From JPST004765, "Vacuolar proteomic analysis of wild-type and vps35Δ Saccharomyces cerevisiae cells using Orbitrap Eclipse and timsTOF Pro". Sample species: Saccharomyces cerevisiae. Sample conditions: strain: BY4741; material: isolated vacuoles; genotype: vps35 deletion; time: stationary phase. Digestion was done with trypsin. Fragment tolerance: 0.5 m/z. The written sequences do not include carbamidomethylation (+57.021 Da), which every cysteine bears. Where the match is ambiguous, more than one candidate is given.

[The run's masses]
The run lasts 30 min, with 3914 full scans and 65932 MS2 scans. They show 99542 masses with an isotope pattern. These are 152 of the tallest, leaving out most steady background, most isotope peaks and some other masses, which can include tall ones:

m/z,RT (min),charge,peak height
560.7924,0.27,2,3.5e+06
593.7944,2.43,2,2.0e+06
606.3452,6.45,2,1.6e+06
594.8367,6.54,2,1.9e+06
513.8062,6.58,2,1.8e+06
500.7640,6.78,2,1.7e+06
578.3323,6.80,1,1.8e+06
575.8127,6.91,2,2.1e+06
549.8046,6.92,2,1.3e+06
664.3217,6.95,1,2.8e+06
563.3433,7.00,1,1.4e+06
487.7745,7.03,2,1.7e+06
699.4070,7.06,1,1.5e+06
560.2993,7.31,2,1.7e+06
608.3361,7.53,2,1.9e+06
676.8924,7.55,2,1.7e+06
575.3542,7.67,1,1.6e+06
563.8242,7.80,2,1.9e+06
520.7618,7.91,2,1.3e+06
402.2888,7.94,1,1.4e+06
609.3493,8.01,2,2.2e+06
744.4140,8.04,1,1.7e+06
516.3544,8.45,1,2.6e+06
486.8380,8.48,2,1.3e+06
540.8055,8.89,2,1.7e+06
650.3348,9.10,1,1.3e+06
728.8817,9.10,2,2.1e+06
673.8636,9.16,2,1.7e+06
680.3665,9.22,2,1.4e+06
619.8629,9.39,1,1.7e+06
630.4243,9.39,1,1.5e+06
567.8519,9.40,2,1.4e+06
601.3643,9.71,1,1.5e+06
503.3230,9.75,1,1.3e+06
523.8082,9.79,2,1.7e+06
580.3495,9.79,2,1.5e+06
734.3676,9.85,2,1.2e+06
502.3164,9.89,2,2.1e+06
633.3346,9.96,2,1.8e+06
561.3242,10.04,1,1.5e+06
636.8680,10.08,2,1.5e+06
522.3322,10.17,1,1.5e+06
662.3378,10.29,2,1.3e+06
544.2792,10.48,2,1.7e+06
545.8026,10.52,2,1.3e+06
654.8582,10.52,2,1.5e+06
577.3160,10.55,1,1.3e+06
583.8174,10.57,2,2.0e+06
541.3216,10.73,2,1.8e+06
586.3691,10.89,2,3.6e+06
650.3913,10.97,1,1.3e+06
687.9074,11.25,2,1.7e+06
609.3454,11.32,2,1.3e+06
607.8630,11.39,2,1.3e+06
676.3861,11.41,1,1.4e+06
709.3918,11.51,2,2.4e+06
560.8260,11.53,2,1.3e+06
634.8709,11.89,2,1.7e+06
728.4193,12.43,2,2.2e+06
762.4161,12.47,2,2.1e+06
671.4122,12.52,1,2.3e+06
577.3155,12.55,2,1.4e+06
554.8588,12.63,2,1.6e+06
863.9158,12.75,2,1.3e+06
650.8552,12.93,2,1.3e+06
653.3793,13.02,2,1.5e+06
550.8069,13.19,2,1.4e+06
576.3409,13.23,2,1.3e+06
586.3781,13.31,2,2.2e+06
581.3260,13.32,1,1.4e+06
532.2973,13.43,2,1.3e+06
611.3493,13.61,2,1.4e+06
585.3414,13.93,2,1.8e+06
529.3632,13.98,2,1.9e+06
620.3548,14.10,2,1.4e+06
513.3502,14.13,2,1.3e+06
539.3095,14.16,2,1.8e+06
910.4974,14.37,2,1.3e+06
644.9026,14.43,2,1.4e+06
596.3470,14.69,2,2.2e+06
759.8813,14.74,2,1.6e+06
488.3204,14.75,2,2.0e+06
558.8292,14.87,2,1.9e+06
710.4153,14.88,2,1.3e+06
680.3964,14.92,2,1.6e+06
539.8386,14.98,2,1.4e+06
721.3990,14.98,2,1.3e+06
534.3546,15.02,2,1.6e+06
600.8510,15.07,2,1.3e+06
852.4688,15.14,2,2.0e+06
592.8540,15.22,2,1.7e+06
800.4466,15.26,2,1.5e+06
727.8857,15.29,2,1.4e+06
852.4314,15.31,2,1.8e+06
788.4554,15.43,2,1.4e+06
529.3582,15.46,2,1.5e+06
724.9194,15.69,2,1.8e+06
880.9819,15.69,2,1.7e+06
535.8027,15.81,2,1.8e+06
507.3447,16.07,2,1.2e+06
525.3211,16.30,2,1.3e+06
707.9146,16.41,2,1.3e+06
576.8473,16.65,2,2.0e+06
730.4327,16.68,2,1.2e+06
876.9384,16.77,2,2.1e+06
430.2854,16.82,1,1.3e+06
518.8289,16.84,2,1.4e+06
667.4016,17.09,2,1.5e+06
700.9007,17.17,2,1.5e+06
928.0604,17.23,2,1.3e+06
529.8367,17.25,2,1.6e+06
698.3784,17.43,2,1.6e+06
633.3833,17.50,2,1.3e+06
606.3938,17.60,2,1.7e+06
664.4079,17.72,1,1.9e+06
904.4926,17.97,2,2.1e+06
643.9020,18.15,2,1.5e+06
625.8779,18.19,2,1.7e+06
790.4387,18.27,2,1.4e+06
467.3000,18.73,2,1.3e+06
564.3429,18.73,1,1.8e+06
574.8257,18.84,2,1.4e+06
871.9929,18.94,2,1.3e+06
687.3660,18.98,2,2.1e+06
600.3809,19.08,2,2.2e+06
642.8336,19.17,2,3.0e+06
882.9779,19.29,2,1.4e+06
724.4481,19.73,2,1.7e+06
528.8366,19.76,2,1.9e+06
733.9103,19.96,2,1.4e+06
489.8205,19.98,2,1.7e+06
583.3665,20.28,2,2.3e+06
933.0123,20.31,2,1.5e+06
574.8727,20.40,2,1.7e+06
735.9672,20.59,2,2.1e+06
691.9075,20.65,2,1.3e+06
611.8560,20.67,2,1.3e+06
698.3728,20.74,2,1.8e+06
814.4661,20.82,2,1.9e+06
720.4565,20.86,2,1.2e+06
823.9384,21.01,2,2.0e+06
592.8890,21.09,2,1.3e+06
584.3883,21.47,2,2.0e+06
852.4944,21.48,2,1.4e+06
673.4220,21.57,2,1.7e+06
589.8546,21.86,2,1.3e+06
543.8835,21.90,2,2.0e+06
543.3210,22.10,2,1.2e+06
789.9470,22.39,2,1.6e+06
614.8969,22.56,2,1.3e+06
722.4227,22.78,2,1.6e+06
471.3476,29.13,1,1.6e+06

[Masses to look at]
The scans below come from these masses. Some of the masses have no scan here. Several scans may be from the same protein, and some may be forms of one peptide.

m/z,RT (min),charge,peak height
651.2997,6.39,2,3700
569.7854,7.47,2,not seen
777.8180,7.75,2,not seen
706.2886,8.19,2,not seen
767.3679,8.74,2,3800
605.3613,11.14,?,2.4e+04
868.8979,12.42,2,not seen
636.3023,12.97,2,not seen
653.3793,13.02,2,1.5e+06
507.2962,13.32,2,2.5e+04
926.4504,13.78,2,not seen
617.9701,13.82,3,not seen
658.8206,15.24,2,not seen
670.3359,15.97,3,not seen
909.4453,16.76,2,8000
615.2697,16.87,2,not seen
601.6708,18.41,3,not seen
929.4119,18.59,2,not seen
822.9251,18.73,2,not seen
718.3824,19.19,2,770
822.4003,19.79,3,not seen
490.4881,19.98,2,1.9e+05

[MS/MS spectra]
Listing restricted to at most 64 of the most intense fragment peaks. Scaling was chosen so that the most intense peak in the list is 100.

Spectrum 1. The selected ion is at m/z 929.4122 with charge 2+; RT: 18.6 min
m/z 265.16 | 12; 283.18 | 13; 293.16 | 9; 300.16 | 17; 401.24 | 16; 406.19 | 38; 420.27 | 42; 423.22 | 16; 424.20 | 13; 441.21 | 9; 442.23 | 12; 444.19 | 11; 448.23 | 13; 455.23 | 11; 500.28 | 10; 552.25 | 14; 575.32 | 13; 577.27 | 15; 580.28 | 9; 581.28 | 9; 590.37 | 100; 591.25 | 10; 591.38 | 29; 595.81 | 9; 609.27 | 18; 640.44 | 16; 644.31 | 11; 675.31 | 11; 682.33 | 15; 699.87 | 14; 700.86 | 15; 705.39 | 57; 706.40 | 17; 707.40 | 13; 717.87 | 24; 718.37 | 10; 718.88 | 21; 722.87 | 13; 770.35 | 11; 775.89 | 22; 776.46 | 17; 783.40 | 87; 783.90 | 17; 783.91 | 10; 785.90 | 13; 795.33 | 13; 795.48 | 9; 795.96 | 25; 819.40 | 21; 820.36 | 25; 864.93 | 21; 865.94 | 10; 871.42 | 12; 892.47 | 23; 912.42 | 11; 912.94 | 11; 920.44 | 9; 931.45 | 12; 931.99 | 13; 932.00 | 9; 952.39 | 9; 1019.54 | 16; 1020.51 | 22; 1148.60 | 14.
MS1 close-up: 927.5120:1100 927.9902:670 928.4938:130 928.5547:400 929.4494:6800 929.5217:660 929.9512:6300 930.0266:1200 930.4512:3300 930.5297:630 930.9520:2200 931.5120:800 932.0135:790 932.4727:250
Annotated peaks:
y3 +CLK 420.27
y5 +GL 590.37
y6 +D 705.39
y8 +EW 1020.51
y9 +Q 1148.60
y12++ +QGT 717.87
y13++ +M 783.40
y14++ +Y 864.93
b2 +EY 293.16
b3 +M 424.20
b4 +Q 552.25
b5 +G 609.27
b3-H2O 406.19
b7-H2O 820.36
a2 265.16
a5 581.28
a6 682.33
precursor-H2O++ 920.44
y6 isotope 706.40
Assignment: EYMQGTQEWDGLCLK - secure
Protein: Steryl acetyl hydrolase 1 (SAY1, P53324)

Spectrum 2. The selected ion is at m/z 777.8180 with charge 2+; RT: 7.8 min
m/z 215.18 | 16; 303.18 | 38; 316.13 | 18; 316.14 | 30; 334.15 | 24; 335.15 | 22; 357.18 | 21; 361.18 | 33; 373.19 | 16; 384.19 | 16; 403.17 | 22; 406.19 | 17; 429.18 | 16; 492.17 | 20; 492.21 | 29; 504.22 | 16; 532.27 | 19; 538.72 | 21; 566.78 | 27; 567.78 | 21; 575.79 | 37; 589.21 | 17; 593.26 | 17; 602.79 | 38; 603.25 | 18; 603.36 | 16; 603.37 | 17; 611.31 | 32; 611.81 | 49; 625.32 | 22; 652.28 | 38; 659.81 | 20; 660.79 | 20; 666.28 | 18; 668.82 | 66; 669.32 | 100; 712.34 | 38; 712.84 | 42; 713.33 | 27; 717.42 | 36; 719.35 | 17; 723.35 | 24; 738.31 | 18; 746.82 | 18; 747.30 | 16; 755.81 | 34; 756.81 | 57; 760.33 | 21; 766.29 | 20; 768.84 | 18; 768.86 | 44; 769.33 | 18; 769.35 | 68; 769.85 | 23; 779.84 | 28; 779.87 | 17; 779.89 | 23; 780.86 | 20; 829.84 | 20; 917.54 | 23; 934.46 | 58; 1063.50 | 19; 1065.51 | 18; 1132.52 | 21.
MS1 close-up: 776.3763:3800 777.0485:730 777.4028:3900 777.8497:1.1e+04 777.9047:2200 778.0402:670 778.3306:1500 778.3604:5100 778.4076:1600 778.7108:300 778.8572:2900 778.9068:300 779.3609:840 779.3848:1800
Annotated peaks:
y5 603.37
y6 +N 717.42
y8 +GC 934.46
y9 +E 1063.50
y9++ 532.27
y10++ +S 575.79
y11++ +A 611.31
y12++ +D 668.82
y13++ +S 712.34
b3 +MSD 334.15
b5 +AS 492.21
y10-H2O 1132.52
b3-H2O 316.14
a6 593.26
precursor-H2O++ 768.86
Assignment: MSDASEGCNHFTAK - secure
Protein: Steryl acetyl hydrolase 1 (SAY1, P53324)

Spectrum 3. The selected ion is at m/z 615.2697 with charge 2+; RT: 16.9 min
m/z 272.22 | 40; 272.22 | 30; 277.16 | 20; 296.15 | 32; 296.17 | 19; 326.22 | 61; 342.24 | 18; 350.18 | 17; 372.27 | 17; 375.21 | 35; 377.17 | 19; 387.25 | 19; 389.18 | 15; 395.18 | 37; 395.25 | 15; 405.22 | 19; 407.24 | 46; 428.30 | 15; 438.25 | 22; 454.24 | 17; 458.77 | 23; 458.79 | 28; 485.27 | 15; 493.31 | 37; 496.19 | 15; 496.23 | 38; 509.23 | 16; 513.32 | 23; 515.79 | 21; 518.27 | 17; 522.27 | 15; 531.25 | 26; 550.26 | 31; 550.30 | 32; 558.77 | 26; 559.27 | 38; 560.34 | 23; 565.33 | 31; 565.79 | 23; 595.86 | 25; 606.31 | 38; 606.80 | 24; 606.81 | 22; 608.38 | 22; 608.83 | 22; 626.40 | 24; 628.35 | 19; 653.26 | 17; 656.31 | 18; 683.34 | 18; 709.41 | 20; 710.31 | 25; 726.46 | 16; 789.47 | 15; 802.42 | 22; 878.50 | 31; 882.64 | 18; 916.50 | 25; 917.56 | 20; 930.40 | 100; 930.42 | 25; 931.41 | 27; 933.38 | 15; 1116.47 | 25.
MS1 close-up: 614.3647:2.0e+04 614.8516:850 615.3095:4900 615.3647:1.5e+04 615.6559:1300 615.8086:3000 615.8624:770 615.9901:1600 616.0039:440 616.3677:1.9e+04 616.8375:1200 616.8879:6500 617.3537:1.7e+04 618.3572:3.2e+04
Annotated peaks:
y3 +MEK 407.24
y5 +FE 683.34
y5++ 342.24
y7 +SC 930.40
y8 +W 1116.47
y8++ 558.77
b3 +IWS 387.25
y3-H2O 389.18
y4-H2O 518.27
a2 272.22
precursor-H2O++ 606.31
Assignment: IWSCFEMEK - uncertain
Protein: Regulator of V-ATPase in vacuolar membrane protein 1 (RAV1, P47104), if the peptide is right

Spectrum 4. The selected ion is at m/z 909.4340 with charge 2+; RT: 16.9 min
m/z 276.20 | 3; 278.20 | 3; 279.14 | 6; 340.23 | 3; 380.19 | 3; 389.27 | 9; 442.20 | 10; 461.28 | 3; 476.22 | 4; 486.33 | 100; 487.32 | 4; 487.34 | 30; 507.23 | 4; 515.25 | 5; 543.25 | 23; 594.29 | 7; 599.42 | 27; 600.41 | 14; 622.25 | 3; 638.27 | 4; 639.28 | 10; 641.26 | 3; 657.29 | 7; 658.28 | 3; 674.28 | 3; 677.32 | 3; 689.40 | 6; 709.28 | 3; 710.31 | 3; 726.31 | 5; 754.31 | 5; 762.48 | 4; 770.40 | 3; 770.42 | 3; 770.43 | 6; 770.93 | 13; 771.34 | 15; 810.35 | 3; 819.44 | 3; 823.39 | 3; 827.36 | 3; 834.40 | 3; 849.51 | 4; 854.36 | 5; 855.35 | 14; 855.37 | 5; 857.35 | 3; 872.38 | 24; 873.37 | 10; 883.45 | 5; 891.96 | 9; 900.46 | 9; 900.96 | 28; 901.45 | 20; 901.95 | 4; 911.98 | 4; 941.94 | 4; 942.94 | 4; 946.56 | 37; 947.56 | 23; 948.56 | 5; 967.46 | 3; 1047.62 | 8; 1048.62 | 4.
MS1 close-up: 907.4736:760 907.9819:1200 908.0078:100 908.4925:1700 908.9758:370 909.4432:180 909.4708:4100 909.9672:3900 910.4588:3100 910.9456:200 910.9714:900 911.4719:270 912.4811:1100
Annotated peaks:
y2 +EK 276.20
y3 +I 389.27
y4 +P 486.33
y5 +L 599.42
y6 +Y 762.48
y7 +S 849.51
y8 +P 946.56
y9 +T 1047.62
y13++ 770.43
b2 +YD 279.14
b3 +Y 442.20
b4 +T 543.25
b5 +N 657.29
b6 +N 771.34
b7 +T 872.38
b5-H2O 639.28
b6-NH3 754.31
b7-H2O 854.36
b7-NH3 855.35
a4 515.25
precursor-H2O++ 900.46
y4 isotope 487.32
y5 isotope 600.41
b5 isotope 658.28
b7 isotope 873.37
y8 isotope 947.56
y9 isotope 1048.62
Assignment: YDYTNNTPSYLPIEK - secure
Protein: Regulator of V-ATPase in vacuolar membrane protein 1 (RAV1, P47104)

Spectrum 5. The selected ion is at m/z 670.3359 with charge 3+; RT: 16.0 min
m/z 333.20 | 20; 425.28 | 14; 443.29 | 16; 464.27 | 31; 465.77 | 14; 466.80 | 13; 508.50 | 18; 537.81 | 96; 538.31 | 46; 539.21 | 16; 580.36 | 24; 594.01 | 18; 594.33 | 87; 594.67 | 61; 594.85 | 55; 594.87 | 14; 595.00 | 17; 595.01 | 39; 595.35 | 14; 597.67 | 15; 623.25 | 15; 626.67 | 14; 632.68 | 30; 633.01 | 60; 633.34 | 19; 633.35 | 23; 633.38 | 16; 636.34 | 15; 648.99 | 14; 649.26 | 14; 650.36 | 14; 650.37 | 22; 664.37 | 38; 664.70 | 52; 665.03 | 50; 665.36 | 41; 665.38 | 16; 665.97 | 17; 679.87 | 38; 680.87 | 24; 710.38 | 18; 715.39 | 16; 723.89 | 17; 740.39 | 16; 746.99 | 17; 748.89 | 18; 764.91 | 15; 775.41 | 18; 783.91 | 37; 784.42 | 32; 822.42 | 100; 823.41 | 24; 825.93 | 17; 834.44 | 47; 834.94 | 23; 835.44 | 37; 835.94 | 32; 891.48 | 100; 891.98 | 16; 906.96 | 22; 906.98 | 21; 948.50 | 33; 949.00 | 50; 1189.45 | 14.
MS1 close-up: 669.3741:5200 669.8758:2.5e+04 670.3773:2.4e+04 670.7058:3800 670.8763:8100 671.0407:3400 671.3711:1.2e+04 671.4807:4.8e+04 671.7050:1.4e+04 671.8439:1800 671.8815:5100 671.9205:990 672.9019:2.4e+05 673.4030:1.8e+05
Annotated peaks:
y3 +WMK 464.27
y5 +SV 650.37
y7 +GD 822.42
y10++ +HNI 594.01
y12++ +TA 679.87
y14++ +AH 783.91
y15++ +T 834.44
y17++ +DI 948.50
y17+++ 633.01
b4 443.29
b10++ 537.81
b14++ 723.89
b4-H2O 425.28
b11++ or y16+++ 594.67
b12++ or a6 623.25
b6-H2O or y5-NH3 633.34
precursor-H2O+++ 664.70
Assignment: IDITAHTAHNIGDSVWMK - secure
Protein: Regulator of V-ATPase in vacuolar membrane protein 1 (RAV1, P47104)

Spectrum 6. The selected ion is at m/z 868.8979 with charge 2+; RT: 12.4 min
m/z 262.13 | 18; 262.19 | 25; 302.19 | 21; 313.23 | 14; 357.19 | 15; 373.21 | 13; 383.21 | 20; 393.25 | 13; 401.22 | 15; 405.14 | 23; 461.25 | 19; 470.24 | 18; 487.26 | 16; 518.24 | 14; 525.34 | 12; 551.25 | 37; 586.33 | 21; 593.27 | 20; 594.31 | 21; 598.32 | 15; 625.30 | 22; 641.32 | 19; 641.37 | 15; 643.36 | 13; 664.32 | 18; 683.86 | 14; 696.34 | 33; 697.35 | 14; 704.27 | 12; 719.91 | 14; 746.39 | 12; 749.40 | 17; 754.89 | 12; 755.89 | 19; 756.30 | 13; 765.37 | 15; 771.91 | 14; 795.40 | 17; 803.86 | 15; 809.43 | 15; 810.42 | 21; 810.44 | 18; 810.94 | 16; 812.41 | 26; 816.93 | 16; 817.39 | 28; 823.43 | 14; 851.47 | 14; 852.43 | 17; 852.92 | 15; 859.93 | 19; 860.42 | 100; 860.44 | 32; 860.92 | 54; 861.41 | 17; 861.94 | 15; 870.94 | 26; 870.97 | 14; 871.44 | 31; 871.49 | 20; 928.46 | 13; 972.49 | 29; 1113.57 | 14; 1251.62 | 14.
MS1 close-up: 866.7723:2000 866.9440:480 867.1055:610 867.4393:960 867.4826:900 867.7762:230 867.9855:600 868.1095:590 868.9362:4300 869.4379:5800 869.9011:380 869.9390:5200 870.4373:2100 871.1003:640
Annotated peaks:
y2 +DK 262.19
y4 +CE 551.25
y5 +L 664.32
y6 +T 765.37
y7 +Y 928.46
y13++ 754.89
b4 401.22
b6 +SH 625.30
b7 +A 696.34
b8 +L 809.43
b9 +Y 972.49
b3-NH3 313.23
b4-H2O 383.21
b5-H2O 470.24
a3 302.19
a4 or y3-H2O 373.21
precursor-H2O++ 859.93
b7 isotope 697.35
Assignment: NNTASHALYTLCEDK - secure
Protein: Regulator of V-ATPase in vacuolar membrane protein 1 (RAV1, P47104)

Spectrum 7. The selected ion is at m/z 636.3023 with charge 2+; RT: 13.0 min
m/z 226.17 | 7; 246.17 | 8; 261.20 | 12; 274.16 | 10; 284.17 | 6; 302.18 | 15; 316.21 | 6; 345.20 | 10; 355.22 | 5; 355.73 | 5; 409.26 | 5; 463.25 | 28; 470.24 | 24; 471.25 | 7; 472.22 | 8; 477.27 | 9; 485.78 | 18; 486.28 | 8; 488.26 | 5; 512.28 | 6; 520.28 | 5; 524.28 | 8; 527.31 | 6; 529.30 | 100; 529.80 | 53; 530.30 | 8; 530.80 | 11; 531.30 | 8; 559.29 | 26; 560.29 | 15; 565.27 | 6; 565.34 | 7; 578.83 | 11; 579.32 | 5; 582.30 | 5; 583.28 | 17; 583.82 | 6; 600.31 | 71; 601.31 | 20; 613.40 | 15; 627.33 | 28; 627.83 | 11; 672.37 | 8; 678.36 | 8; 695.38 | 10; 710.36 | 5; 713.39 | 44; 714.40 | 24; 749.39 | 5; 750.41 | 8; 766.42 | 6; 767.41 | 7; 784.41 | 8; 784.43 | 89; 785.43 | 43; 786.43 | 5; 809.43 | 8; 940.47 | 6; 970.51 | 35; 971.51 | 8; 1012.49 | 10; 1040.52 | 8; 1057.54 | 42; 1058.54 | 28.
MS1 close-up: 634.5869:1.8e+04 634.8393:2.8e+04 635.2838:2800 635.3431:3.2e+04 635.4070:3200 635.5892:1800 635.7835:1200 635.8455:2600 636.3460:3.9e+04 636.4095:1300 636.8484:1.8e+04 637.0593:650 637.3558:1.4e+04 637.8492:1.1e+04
Annotated peaks:
y2 +NK 261.20
y4 +SD 463.25
y5 +H 600.31
y6 +L 713.39
y7 +A 784.43
y8 +W 970.51
y8++ 485.78
y9 +S 1057.54
y9++ 529.30
y10++ +V 578.83
b3 +DVS 302.18
b4 +W 488.26
b5 +A 559.29
b6 +L 672.37
b7 +H 809.43
y5-H2O 582.30
y5-NH3 583.28
y6-H2O 695.38
y7-H2O 766.42
y7-NH3 767.41
y9-NH3 1040.52
b3-H2O 284.17
b4-H2O 470.24
a3 274.16
precursor-H2O++ 627.33
y5 isotope 601.31
y6 isotope 714.40
y7 isotope 785.43
y8 isotope 971.51
y9 isotope 1058.54
Assignment: DVSWALHSDNK - secure
Protein: Regulator of V-ATPase in vacuolar membrane protein 1 (RAV1, P47104)

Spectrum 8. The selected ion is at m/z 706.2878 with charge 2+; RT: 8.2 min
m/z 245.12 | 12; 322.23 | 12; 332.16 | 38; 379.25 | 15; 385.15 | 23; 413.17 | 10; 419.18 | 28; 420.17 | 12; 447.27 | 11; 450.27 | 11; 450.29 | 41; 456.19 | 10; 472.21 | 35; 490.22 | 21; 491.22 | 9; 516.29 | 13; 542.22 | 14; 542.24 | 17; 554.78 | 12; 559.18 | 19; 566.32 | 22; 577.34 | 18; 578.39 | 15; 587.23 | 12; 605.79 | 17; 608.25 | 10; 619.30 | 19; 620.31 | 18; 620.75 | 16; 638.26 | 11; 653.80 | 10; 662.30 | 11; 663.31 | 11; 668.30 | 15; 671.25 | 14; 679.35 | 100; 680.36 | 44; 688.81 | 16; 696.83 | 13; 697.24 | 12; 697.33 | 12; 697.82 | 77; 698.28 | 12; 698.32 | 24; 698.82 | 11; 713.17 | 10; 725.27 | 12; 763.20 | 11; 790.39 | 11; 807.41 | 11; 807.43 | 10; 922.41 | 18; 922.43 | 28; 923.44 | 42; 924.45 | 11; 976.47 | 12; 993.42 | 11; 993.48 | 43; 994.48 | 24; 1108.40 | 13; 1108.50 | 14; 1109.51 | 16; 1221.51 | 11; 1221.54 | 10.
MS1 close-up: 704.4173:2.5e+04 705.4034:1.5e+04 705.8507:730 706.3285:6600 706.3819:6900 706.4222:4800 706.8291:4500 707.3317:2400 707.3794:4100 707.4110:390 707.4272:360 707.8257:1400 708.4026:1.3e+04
Annotated peaks:
y2 +FR 322.23
y3 +G 379.25
y4 +A 450.29
y6 +ND 679.35
y7 +Q 807.41
y8 +D 922.43
y9 +A 993.48
y10 +D 1108.50
y10++ 554.78
y11++ +E 619.30
b4 419.18
b5 +A 490.22
y6-NH3 662.30
y7-NH3 790.39
y9-NH3 976.47
b5-H2O 472.21
b6-H2O 587.23
precursor-H2O++ 697.33
b5 isotope 491.22
y6 isotope 680.36
y9 isotope 994.48
Assignment: SSEDADQNDAGFR - secure
Protein: Steryl acetyl hydrolase 1 (SAY1, P53324)

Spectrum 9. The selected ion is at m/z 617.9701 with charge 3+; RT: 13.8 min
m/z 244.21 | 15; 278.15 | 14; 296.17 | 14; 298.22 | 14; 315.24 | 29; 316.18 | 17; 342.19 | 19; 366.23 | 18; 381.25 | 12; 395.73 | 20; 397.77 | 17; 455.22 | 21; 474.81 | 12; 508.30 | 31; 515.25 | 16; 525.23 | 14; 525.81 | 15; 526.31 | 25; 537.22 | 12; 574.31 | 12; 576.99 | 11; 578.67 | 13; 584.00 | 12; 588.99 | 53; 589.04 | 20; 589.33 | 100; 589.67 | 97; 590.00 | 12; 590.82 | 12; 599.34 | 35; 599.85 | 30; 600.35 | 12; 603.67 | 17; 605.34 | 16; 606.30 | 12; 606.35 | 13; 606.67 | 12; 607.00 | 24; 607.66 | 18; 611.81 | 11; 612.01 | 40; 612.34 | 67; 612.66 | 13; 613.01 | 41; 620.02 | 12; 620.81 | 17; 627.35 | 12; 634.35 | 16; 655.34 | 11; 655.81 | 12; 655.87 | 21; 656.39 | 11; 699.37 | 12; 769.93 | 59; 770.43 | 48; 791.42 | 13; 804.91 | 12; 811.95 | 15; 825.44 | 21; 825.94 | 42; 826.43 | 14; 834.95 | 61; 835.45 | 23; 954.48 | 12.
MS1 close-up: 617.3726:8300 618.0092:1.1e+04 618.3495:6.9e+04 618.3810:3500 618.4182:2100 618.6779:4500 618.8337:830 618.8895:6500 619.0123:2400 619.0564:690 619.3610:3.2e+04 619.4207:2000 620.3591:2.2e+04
Annotated peaks:
y2 +PK 244.21
y3 +A 315.24
y9++ 525.81
y10++ +F 599.34
y15+++ 589.33
b6 655.34
b14++ 804.91
y3-NH3 298.22
b3-H2O 296.17
b5-NH3 or y5-NH3 525.23
b11++ or y11++ 655.81
precursor-H2O+++ 612.34
Assignment: SPENNIFQDHQLNAPK - probable
Protein: Steryl acetyl hydrolase 1 (SAY1, P53324)

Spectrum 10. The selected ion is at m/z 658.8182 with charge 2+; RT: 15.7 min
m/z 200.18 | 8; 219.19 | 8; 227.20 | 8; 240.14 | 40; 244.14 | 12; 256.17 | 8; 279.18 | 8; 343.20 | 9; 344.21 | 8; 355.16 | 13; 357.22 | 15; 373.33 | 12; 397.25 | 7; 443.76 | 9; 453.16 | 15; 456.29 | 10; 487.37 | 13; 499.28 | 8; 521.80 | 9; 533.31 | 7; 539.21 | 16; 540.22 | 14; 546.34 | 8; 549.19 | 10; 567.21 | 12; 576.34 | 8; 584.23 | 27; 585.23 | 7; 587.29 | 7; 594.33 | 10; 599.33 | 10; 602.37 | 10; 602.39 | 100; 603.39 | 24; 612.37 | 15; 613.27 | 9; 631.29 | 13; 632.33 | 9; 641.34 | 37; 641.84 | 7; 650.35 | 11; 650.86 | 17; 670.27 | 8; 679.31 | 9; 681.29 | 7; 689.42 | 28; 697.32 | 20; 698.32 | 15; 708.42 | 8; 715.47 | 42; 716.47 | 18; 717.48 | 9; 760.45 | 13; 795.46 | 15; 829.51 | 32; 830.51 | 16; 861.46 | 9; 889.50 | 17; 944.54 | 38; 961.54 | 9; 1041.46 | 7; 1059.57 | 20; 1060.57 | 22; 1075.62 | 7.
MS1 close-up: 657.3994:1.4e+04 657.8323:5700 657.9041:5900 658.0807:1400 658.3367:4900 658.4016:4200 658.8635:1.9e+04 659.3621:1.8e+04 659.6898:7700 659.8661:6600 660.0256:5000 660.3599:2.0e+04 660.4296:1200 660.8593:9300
Annotated peaks:
y3 +LIK 373.33
y4 +N 487.37
y5 +D 602.39
y6 +I 715.47
y7 +N 829.51
y8 +D 944.54
y9 +D 1059.57
y10++ +Q 594.33
y9-H2O 1041.46
b2-H2O 240.14
b3-H2O 355.16
b5-H2O 584.23
b6-H2O 697.32
y5 isotope 603.39
y6 isotope 716.47
y7 isotope 830.51
Assignment: EQDDNIDNLIK - secure
Protein: Ubiquitin carboxyl-terminal hydrolase 13 (UBP13, P38187)

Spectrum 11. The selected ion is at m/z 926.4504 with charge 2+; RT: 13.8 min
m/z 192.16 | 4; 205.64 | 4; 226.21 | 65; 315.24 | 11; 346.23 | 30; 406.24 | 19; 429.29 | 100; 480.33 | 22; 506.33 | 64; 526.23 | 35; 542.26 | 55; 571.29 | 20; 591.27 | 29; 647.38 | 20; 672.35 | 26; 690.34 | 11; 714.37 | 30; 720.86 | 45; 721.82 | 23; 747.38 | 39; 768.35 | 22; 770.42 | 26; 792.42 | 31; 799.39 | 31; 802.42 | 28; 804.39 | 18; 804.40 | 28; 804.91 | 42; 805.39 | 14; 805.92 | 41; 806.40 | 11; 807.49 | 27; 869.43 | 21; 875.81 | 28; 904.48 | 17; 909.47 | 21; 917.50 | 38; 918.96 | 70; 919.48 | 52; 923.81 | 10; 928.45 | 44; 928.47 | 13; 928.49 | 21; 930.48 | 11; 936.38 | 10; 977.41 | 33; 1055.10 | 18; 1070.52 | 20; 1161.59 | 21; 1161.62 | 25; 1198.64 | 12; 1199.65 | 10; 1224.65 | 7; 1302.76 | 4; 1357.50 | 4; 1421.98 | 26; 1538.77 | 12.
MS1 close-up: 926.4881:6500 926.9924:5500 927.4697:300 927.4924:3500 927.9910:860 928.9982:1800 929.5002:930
Same neutral mass as scan 9, in a different charge state and at about the same time. The peaks in common include that scan's b14++, y3 and y9++.
Annotated peaks:
y3 +APK 315.24
y4 +N 429.29
y7 +HQL 807.49
y9++ +QD 526.23
y13 1538.77
b5 542.26
b7 +IF 802.42
b8 +Q 930.48
b14++ 804.91
y2-H2O 226.21
y8-H2O 904.48
precursor-H2O++ 917.50
Assignment: SPENNIFQDHQLNAPK - secure
Protein: Steryl acetyl hydrolase 1 (SAY1, P53324)

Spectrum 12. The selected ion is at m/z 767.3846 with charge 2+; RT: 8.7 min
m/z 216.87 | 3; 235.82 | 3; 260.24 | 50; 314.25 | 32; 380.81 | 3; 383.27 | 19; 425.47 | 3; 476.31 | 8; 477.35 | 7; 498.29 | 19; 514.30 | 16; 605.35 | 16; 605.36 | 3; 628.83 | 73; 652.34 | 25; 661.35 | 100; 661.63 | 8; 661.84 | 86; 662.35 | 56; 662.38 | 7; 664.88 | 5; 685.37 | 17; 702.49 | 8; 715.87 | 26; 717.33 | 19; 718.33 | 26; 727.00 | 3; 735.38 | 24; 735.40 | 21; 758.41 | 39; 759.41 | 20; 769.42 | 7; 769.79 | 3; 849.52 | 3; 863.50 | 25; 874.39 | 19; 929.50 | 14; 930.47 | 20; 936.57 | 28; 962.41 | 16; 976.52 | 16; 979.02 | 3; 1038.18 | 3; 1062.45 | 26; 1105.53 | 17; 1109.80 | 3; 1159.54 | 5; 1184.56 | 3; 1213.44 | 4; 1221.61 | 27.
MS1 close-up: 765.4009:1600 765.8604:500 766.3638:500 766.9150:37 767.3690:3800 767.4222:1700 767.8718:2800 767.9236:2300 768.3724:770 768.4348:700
Annotated peaks:
y2 +IK 260.24
y4 +ES 476.31
y5 +E 605.35
y8 +NKE 976.52
y9 +E 1105.53
y11++ +TD 661.35
b3 +LVT 314.25
b8 929.50
y6-NH3 717.33
y11-H2O++ 652.34
a10 1159.54
precursor-H2O++ 758.41
Assignment: LVTDENKEEESIK - secure
Protein: Poly(A) polymerase (PAP1, P29468)

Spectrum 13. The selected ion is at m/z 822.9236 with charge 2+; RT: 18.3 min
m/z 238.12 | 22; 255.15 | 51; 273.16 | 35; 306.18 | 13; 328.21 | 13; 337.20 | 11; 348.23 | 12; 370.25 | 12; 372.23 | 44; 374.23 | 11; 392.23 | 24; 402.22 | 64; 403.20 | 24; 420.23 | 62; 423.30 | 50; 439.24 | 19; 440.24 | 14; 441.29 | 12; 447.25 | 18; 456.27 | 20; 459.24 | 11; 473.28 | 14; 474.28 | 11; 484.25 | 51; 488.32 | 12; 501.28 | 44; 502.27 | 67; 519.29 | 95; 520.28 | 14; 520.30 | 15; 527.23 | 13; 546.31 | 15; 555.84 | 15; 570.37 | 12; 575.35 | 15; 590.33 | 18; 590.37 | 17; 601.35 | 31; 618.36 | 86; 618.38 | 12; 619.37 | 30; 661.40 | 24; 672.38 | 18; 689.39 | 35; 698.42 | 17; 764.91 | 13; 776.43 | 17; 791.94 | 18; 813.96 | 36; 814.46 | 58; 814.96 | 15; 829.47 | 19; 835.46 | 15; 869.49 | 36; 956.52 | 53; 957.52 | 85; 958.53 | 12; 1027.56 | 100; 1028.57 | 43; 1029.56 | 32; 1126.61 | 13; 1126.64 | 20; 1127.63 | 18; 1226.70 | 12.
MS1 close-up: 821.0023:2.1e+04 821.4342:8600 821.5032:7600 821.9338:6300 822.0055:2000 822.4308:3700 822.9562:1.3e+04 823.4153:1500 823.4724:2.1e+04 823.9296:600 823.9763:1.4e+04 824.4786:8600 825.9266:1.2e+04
Annotated peaks:
y3 +YIK 423.30
y4 +F 570.37
y5 +Q 698.42
y7 +GN 869.49
y8 +S 956.52
y9 +A 1027.56
y10 +V 1126.64
b3 +NGT 273.16
b4 +F 420.23
b5 +V 519.29
b6 +V 618.36
b7 +A 689.39
b8 +S 776.43
b3-H2O 255.15
b4-H2O 402.22
b5-H2O 501.28
b5-NH3 502.27
b6-NH3 601.35
b7-NH3 672.38
a4 392.23
a6 590.33
a7 661.40
precursor-H2O++ 813.96
b5 isotope 520.28
y9 isotope 1028.57
y10 isotope 1127.63
Assignment: NGTFVVASGNQFYIK - secure
Protein: Regulator of V-ATPase in vacuolar membrane protein 1 (RAV1, P47104)

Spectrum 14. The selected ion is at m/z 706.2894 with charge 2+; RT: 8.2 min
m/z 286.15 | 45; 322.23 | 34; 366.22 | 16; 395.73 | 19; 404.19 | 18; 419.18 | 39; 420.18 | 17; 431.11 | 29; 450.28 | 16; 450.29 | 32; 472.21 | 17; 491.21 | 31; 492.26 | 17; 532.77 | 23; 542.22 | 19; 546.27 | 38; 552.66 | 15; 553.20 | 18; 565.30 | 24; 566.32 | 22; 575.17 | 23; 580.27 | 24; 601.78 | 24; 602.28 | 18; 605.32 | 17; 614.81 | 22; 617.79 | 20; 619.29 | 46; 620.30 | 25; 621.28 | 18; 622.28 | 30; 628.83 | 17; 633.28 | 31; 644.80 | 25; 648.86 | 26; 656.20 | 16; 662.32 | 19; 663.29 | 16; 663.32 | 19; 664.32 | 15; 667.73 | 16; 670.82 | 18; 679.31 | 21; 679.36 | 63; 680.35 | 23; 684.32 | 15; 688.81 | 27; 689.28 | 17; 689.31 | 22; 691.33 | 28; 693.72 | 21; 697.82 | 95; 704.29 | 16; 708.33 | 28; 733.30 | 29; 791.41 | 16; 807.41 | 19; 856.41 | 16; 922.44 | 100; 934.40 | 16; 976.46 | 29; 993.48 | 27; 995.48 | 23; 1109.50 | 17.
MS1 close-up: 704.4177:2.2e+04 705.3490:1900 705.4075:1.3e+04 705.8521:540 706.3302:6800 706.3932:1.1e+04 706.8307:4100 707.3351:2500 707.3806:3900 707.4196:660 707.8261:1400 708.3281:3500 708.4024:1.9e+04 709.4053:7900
The same precursor as scan 8 and at about the same time. Recurring here: scan 8's b4, y2, y4, y6, y7, y8, y9 and y11++.
Annotated peaks:
y2 +FR 322.23
y4 +AG 450.29
y5 +D 565.30
y6 +N 679.36
y7 +Q 807.41
y7++ 404.19
y8 +D 922.44
y9 +A 993.48
y11++ +ED 619.29
b4 419.18
b6 +AD 605.32
b7 +Q 733.30
y6-NH3 662.32
y9-NH3 976.46
b3-H2O 286.15
b5-H2O 472.21
a9 934.40
y6 isotope 680.35
Assignment: SSEDADQNDAGFR - secure
Protein: Steryl acetyl hydrolase 1 (SAY1, P53324)

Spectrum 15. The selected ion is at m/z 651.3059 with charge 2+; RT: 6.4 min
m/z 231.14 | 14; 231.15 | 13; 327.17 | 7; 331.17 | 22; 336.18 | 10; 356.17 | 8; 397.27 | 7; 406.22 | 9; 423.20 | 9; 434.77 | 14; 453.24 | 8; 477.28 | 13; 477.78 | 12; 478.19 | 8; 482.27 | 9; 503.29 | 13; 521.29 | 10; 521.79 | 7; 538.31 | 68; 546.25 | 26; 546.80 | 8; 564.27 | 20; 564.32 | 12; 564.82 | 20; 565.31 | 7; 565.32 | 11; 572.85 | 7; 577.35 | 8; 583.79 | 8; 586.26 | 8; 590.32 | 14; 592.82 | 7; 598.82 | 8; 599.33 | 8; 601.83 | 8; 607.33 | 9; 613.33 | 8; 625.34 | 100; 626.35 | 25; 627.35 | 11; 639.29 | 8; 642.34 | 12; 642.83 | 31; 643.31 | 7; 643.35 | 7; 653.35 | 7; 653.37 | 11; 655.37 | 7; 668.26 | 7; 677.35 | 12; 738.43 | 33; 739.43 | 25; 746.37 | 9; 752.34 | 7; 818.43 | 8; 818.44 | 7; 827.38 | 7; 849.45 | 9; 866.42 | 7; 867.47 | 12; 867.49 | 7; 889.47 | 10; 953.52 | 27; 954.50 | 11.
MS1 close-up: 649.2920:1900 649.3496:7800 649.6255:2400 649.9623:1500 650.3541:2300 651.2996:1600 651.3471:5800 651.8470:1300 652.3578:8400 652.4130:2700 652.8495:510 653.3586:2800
Annotated peaks:
y4 538.31
y5 +S 625.34
y6 +I 738.43
y7 +Q 866.42
y8 +S 953.52
y8++ 477.28
b6 564.27
b7 +I 677.35
y3-H2O 423.20
y5-H2O 607.33
y7-NH3 849.45
b4-H2O 331.17
b6-H2O 546.25
b8-H2O 746.37
precursor-H2O++ 642.34
y5 isotope 626.35
y8 isotope 954.50
Assignment: SSSSSQISPEHR - secure
Protein: Ubiquitin carboxyl-terminal hydrolase 13 (UBP13, P38187)

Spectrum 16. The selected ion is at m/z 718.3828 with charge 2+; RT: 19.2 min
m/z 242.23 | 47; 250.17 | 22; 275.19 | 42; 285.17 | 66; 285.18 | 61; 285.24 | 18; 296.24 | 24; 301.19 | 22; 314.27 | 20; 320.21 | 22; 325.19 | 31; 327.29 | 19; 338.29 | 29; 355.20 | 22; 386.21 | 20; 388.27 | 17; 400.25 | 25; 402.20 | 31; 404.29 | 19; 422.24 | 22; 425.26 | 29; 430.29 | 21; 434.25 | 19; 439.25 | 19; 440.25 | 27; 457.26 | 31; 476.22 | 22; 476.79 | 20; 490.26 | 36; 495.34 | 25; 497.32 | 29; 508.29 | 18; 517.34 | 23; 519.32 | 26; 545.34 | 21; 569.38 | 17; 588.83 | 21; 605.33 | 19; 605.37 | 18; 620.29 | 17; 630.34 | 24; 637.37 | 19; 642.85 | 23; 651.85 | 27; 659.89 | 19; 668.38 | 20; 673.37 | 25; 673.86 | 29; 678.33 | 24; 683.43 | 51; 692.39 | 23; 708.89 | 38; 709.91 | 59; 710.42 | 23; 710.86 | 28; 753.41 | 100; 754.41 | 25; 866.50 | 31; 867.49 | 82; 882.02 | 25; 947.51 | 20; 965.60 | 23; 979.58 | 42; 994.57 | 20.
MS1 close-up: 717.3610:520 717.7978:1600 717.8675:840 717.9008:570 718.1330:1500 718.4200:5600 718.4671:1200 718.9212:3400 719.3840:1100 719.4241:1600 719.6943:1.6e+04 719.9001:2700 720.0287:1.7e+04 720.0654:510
Annotated peaks:
y4 404.29
y5 +D 519.32
y7 +FS 753.41
y8 +I 866.50
y9 +L 979.58
y9++ 490.26
b2 +HF 285.17
b3 +T 386.21
b4 +A 457.26
b6 +LI 683.43
y2-H2O 242.23
b4-H2O 439.25
precursor-H2O++ 708.89
y7 isotope 754.41
Assignment: HFTALIFSDGSIK - secure
Protein: Regulator of V-ATPase in vacuolar membrane protein 1 (RAV1, P47104)

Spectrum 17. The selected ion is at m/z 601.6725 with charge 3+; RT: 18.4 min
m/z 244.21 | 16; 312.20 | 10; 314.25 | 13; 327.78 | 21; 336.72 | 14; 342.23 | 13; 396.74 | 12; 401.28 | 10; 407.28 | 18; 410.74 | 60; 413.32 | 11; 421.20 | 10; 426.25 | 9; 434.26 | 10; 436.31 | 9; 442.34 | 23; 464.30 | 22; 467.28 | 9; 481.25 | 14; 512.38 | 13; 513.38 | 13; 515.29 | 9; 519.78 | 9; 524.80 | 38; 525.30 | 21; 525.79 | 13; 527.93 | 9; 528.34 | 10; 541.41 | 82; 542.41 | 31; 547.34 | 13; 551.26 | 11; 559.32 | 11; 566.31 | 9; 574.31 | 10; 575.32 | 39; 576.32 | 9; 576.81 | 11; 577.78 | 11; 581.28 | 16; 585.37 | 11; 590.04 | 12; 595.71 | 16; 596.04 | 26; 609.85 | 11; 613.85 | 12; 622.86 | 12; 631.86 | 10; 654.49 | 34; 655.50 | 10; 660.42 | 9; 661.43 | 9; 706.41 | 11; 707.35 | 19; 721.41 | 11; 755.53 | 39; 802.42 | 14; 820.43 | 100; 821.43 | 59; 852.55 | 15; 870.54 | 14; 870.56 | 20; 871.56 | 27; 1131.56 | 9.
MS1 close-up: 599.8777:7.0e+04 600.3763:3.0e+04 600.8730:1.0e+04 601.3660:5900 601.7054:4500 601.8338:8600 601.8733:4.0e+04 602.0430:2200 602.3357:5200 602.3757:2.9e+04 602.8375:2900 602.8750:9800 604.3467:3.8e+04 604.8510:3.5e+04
Annotated peaks:
y2 +PK 244.21
y4 +VV 442.34
y5 +V 541.41
y6 +L 654.49
y6++ 327.78
y7 +T 755.53
y8 +D 870.56
b4 407.28
b5 +G 464.30
b9 820.43
b9++ 410.74
b10++ +I 467.28
b11++ +D 524.80
b12++ +T 575.32
b13++ +L 631.86
y8-H2O 852.55
b9-H2O 802.42
b12-H2O 1131.56
b12-H2O++ 566.31
b13-H2O++ 622.86
precursor-H2O+++ 596.04
y5 isotope 542.41
y6 isotope 655.50
b9 isotope 821.43
Assignment: LGVHGPGSDIDTLVVVPK - secure
Protein: Poly(A) polymerase (PAP1, P29468)

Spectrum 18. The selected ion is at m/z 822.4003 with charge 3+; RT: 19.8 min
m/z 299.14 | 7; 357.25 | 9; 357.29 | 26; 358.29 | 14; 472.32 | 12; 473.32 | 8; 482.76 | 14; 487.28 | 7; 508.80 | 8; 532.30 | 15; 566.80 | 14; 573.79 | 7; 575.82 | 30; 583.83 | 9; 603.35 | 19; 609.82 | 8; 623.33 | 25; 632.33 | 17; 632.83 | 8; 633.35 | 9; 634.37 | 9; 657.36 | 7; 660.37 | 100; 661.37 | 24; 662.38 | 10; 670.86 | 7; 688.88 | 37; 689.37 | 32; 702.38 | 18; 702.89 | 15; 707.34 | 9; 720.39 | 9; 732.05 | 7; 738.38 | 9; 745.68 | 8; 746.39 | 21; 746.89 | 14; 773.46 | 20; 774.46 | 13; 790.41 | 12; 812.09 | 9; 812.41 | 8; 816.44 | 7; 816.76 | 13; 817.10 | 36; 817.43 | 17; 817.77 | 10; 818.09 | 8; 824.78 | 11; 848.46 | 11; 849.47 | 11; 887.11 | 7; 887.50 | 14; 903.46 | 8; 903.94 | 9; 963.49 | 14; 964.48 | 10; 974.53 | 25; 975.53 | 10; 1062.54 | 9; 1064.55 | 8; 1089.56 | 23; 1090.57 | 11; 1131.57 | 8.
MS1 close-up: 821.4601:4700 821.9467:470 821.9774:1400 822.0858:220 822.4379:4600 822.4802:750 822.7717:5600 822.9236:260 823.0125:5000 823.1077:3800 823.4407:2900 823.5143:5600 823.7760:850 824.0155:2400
Annotated peaks:
y4 472.32
y5 +M 603.35
y6 +G 660.37
y7 +L 773.46
y8 +N 887.50
y9 +S 974.53
y10 +D 1089.56
b6 720.39
b7 +Q 848.46
b8 +D 963.49
b9 +V 1062.54
b11++ +SN 632.33
b12++ +L 688.88
b13++ +D 746.39
b16++ +SNL 903.46
b4-NH3 487.28
b10-H2O 1131.57
b11-H2O++ 623.33
y3 or b3 357.25
y13++ or b6-H2O 702.38
precursor-H2O+++ 816.76
y6 isotope 661.37
y7 isotope 774.46
b8 isotope 964.48
y9 isotope 975.53
y10 isotope 1090.57
Assignment: KLDFESQDVSNLDSNLGMDPLK - secure
Protein: Regulator of V-ATPase in vacuolar membrane protein 1 (RAV1, P47104)

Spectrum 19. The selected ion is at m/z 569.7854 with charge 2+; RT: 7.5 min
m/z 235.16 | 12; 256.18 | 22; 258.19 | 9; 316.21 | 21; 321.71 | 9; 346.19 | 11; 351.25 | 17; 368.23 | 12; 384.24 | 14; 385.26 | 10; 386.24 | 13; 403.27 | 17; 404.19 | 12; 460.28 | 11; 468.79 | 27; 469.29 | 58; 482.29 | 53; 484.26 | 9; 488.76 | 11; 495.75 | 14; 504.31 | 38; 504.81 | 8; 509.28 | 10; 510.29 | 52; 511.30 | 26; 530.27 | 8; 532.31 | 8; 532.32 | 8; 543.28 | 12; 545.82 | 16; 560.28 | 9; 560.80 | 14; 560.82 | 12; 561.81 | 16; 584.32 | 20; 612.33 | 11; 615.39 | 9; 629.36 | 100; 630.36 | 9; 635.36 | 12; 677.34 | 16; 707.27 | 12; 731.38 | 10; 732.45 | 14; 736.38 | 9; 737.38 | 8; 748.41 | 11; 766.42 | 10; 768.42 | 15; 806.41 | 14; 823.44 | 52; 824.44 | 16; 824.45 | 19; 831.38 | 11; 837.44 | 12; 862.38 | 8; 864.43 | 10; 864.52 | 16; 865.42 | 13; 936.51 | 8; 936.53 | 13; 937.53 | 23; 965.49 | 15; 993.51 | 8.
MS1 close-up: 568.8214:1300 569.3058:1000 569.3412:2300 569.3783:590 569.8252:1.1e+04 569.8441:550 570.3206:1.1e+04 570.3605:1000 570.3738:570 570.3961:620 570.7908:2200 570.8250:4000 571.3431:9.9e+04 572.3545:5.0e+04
Annotated peaks:
y3 +QQK 403.27
y4 +E 532.32
y5 +P 629.36
y6 +H 766.42
y7 +G 823.44
y8 +I 936.53
y8++ 468.79
y9++ +A 504.31
b3 +MAI 316.21
b5 +GH 510.29
b7 +PE 736.38
b8 +Q 864.52
y2-NH3 258.19
y3-NH3 386.24
y5-NH3 612.33
y6-H2O 748.41
y7-NH3 806.41
a5 482.29
precursor-H2O++ 560.80
y5 isotope 630.36
y7 isotope 824.44
Assignment: MAIGHPEQQK - secure
Protein: Regulator of V-ATPase in vacuolar membrane protein 1 (RAV1, P47104)

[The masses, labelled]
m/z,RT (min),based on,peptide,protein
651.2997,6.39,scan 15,SSSSSQISPEHR,UBP13
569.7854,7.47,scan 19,MAIGHPEQQK,RAV1
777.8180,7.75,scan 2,MSDASEGCNHFTAK,SAY1
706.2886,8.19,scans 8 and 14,SSEDADQNDAGFR,SAY1
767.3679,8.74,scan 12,LVTDENKEEESIK,PAP1
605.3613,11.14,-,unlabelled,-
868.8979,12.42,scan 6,NNTASHALYTLCEDK,RAV1
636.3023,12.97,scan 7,DVSWALHSDNK,RAV1
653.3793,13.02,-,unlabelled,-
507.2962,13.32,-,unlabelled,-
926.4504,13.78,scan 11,SPENNIFQDHQLNAPK,SAY1
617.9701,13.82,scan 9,SPENNIFQDHQLNAPK,SAY1
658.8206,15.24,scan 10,EQDDNIDNLIK,UBP13
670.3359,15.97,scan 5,IDITAHTAHNIGDSVWMK,RAV1
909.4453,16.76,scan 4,YDYTNNTPSYLPIEK,RAV1
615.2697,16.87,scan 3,IWSCFEMEK (only a guess),"RAV1, if the peptide is right"
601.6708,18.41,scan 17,LGVHGPGSDIDTLVVVPK,PAP1
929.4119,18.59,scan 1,EYMQGTQEWDGLCLK,SAY1
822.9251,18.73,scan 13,NGTFVVASGNQFYIK,RAV1
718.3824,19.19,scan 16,HFTALIFSDGSIK,RAV1
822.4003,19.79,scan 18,KLDFESQDVSNLDSNLGMDPLK,RAV1
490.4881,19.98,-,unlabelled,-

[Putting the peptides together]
- Scans 1, 2, 8, 9, 11 and 14: 4 peptides of Steryl acetyl hydrolase 1 (SAY1, P53324). These scans cover residues 26-38, 134-149, 293-307 and 372-385 of its 424 residues.
- Scans 4, 5, 6, 7, 13, 16, 18 and 19: 8 peptides of Regulator of V-ATPase in vacuolar membrane protein 1 (RAV1, P47104). These scans cover residues 210-224, 507-519, 674-721, 790-811, 905-915 and 988-997 of its 1357 residues. Scan 3 may belong here too.
- Scans 10 and 15: 2 peptides of Ubiquitin carboxyl-terminal hydrolase 13 (UBP13, P38187). These scans cover residues 353-364 and 684-694 of its 747 residues.
- Scans 12 and 17: 2 peptides of Poly(A) polymerase (PAP1, P29468). These scans cover residues 92-109 and 442-454 of its 568 residues.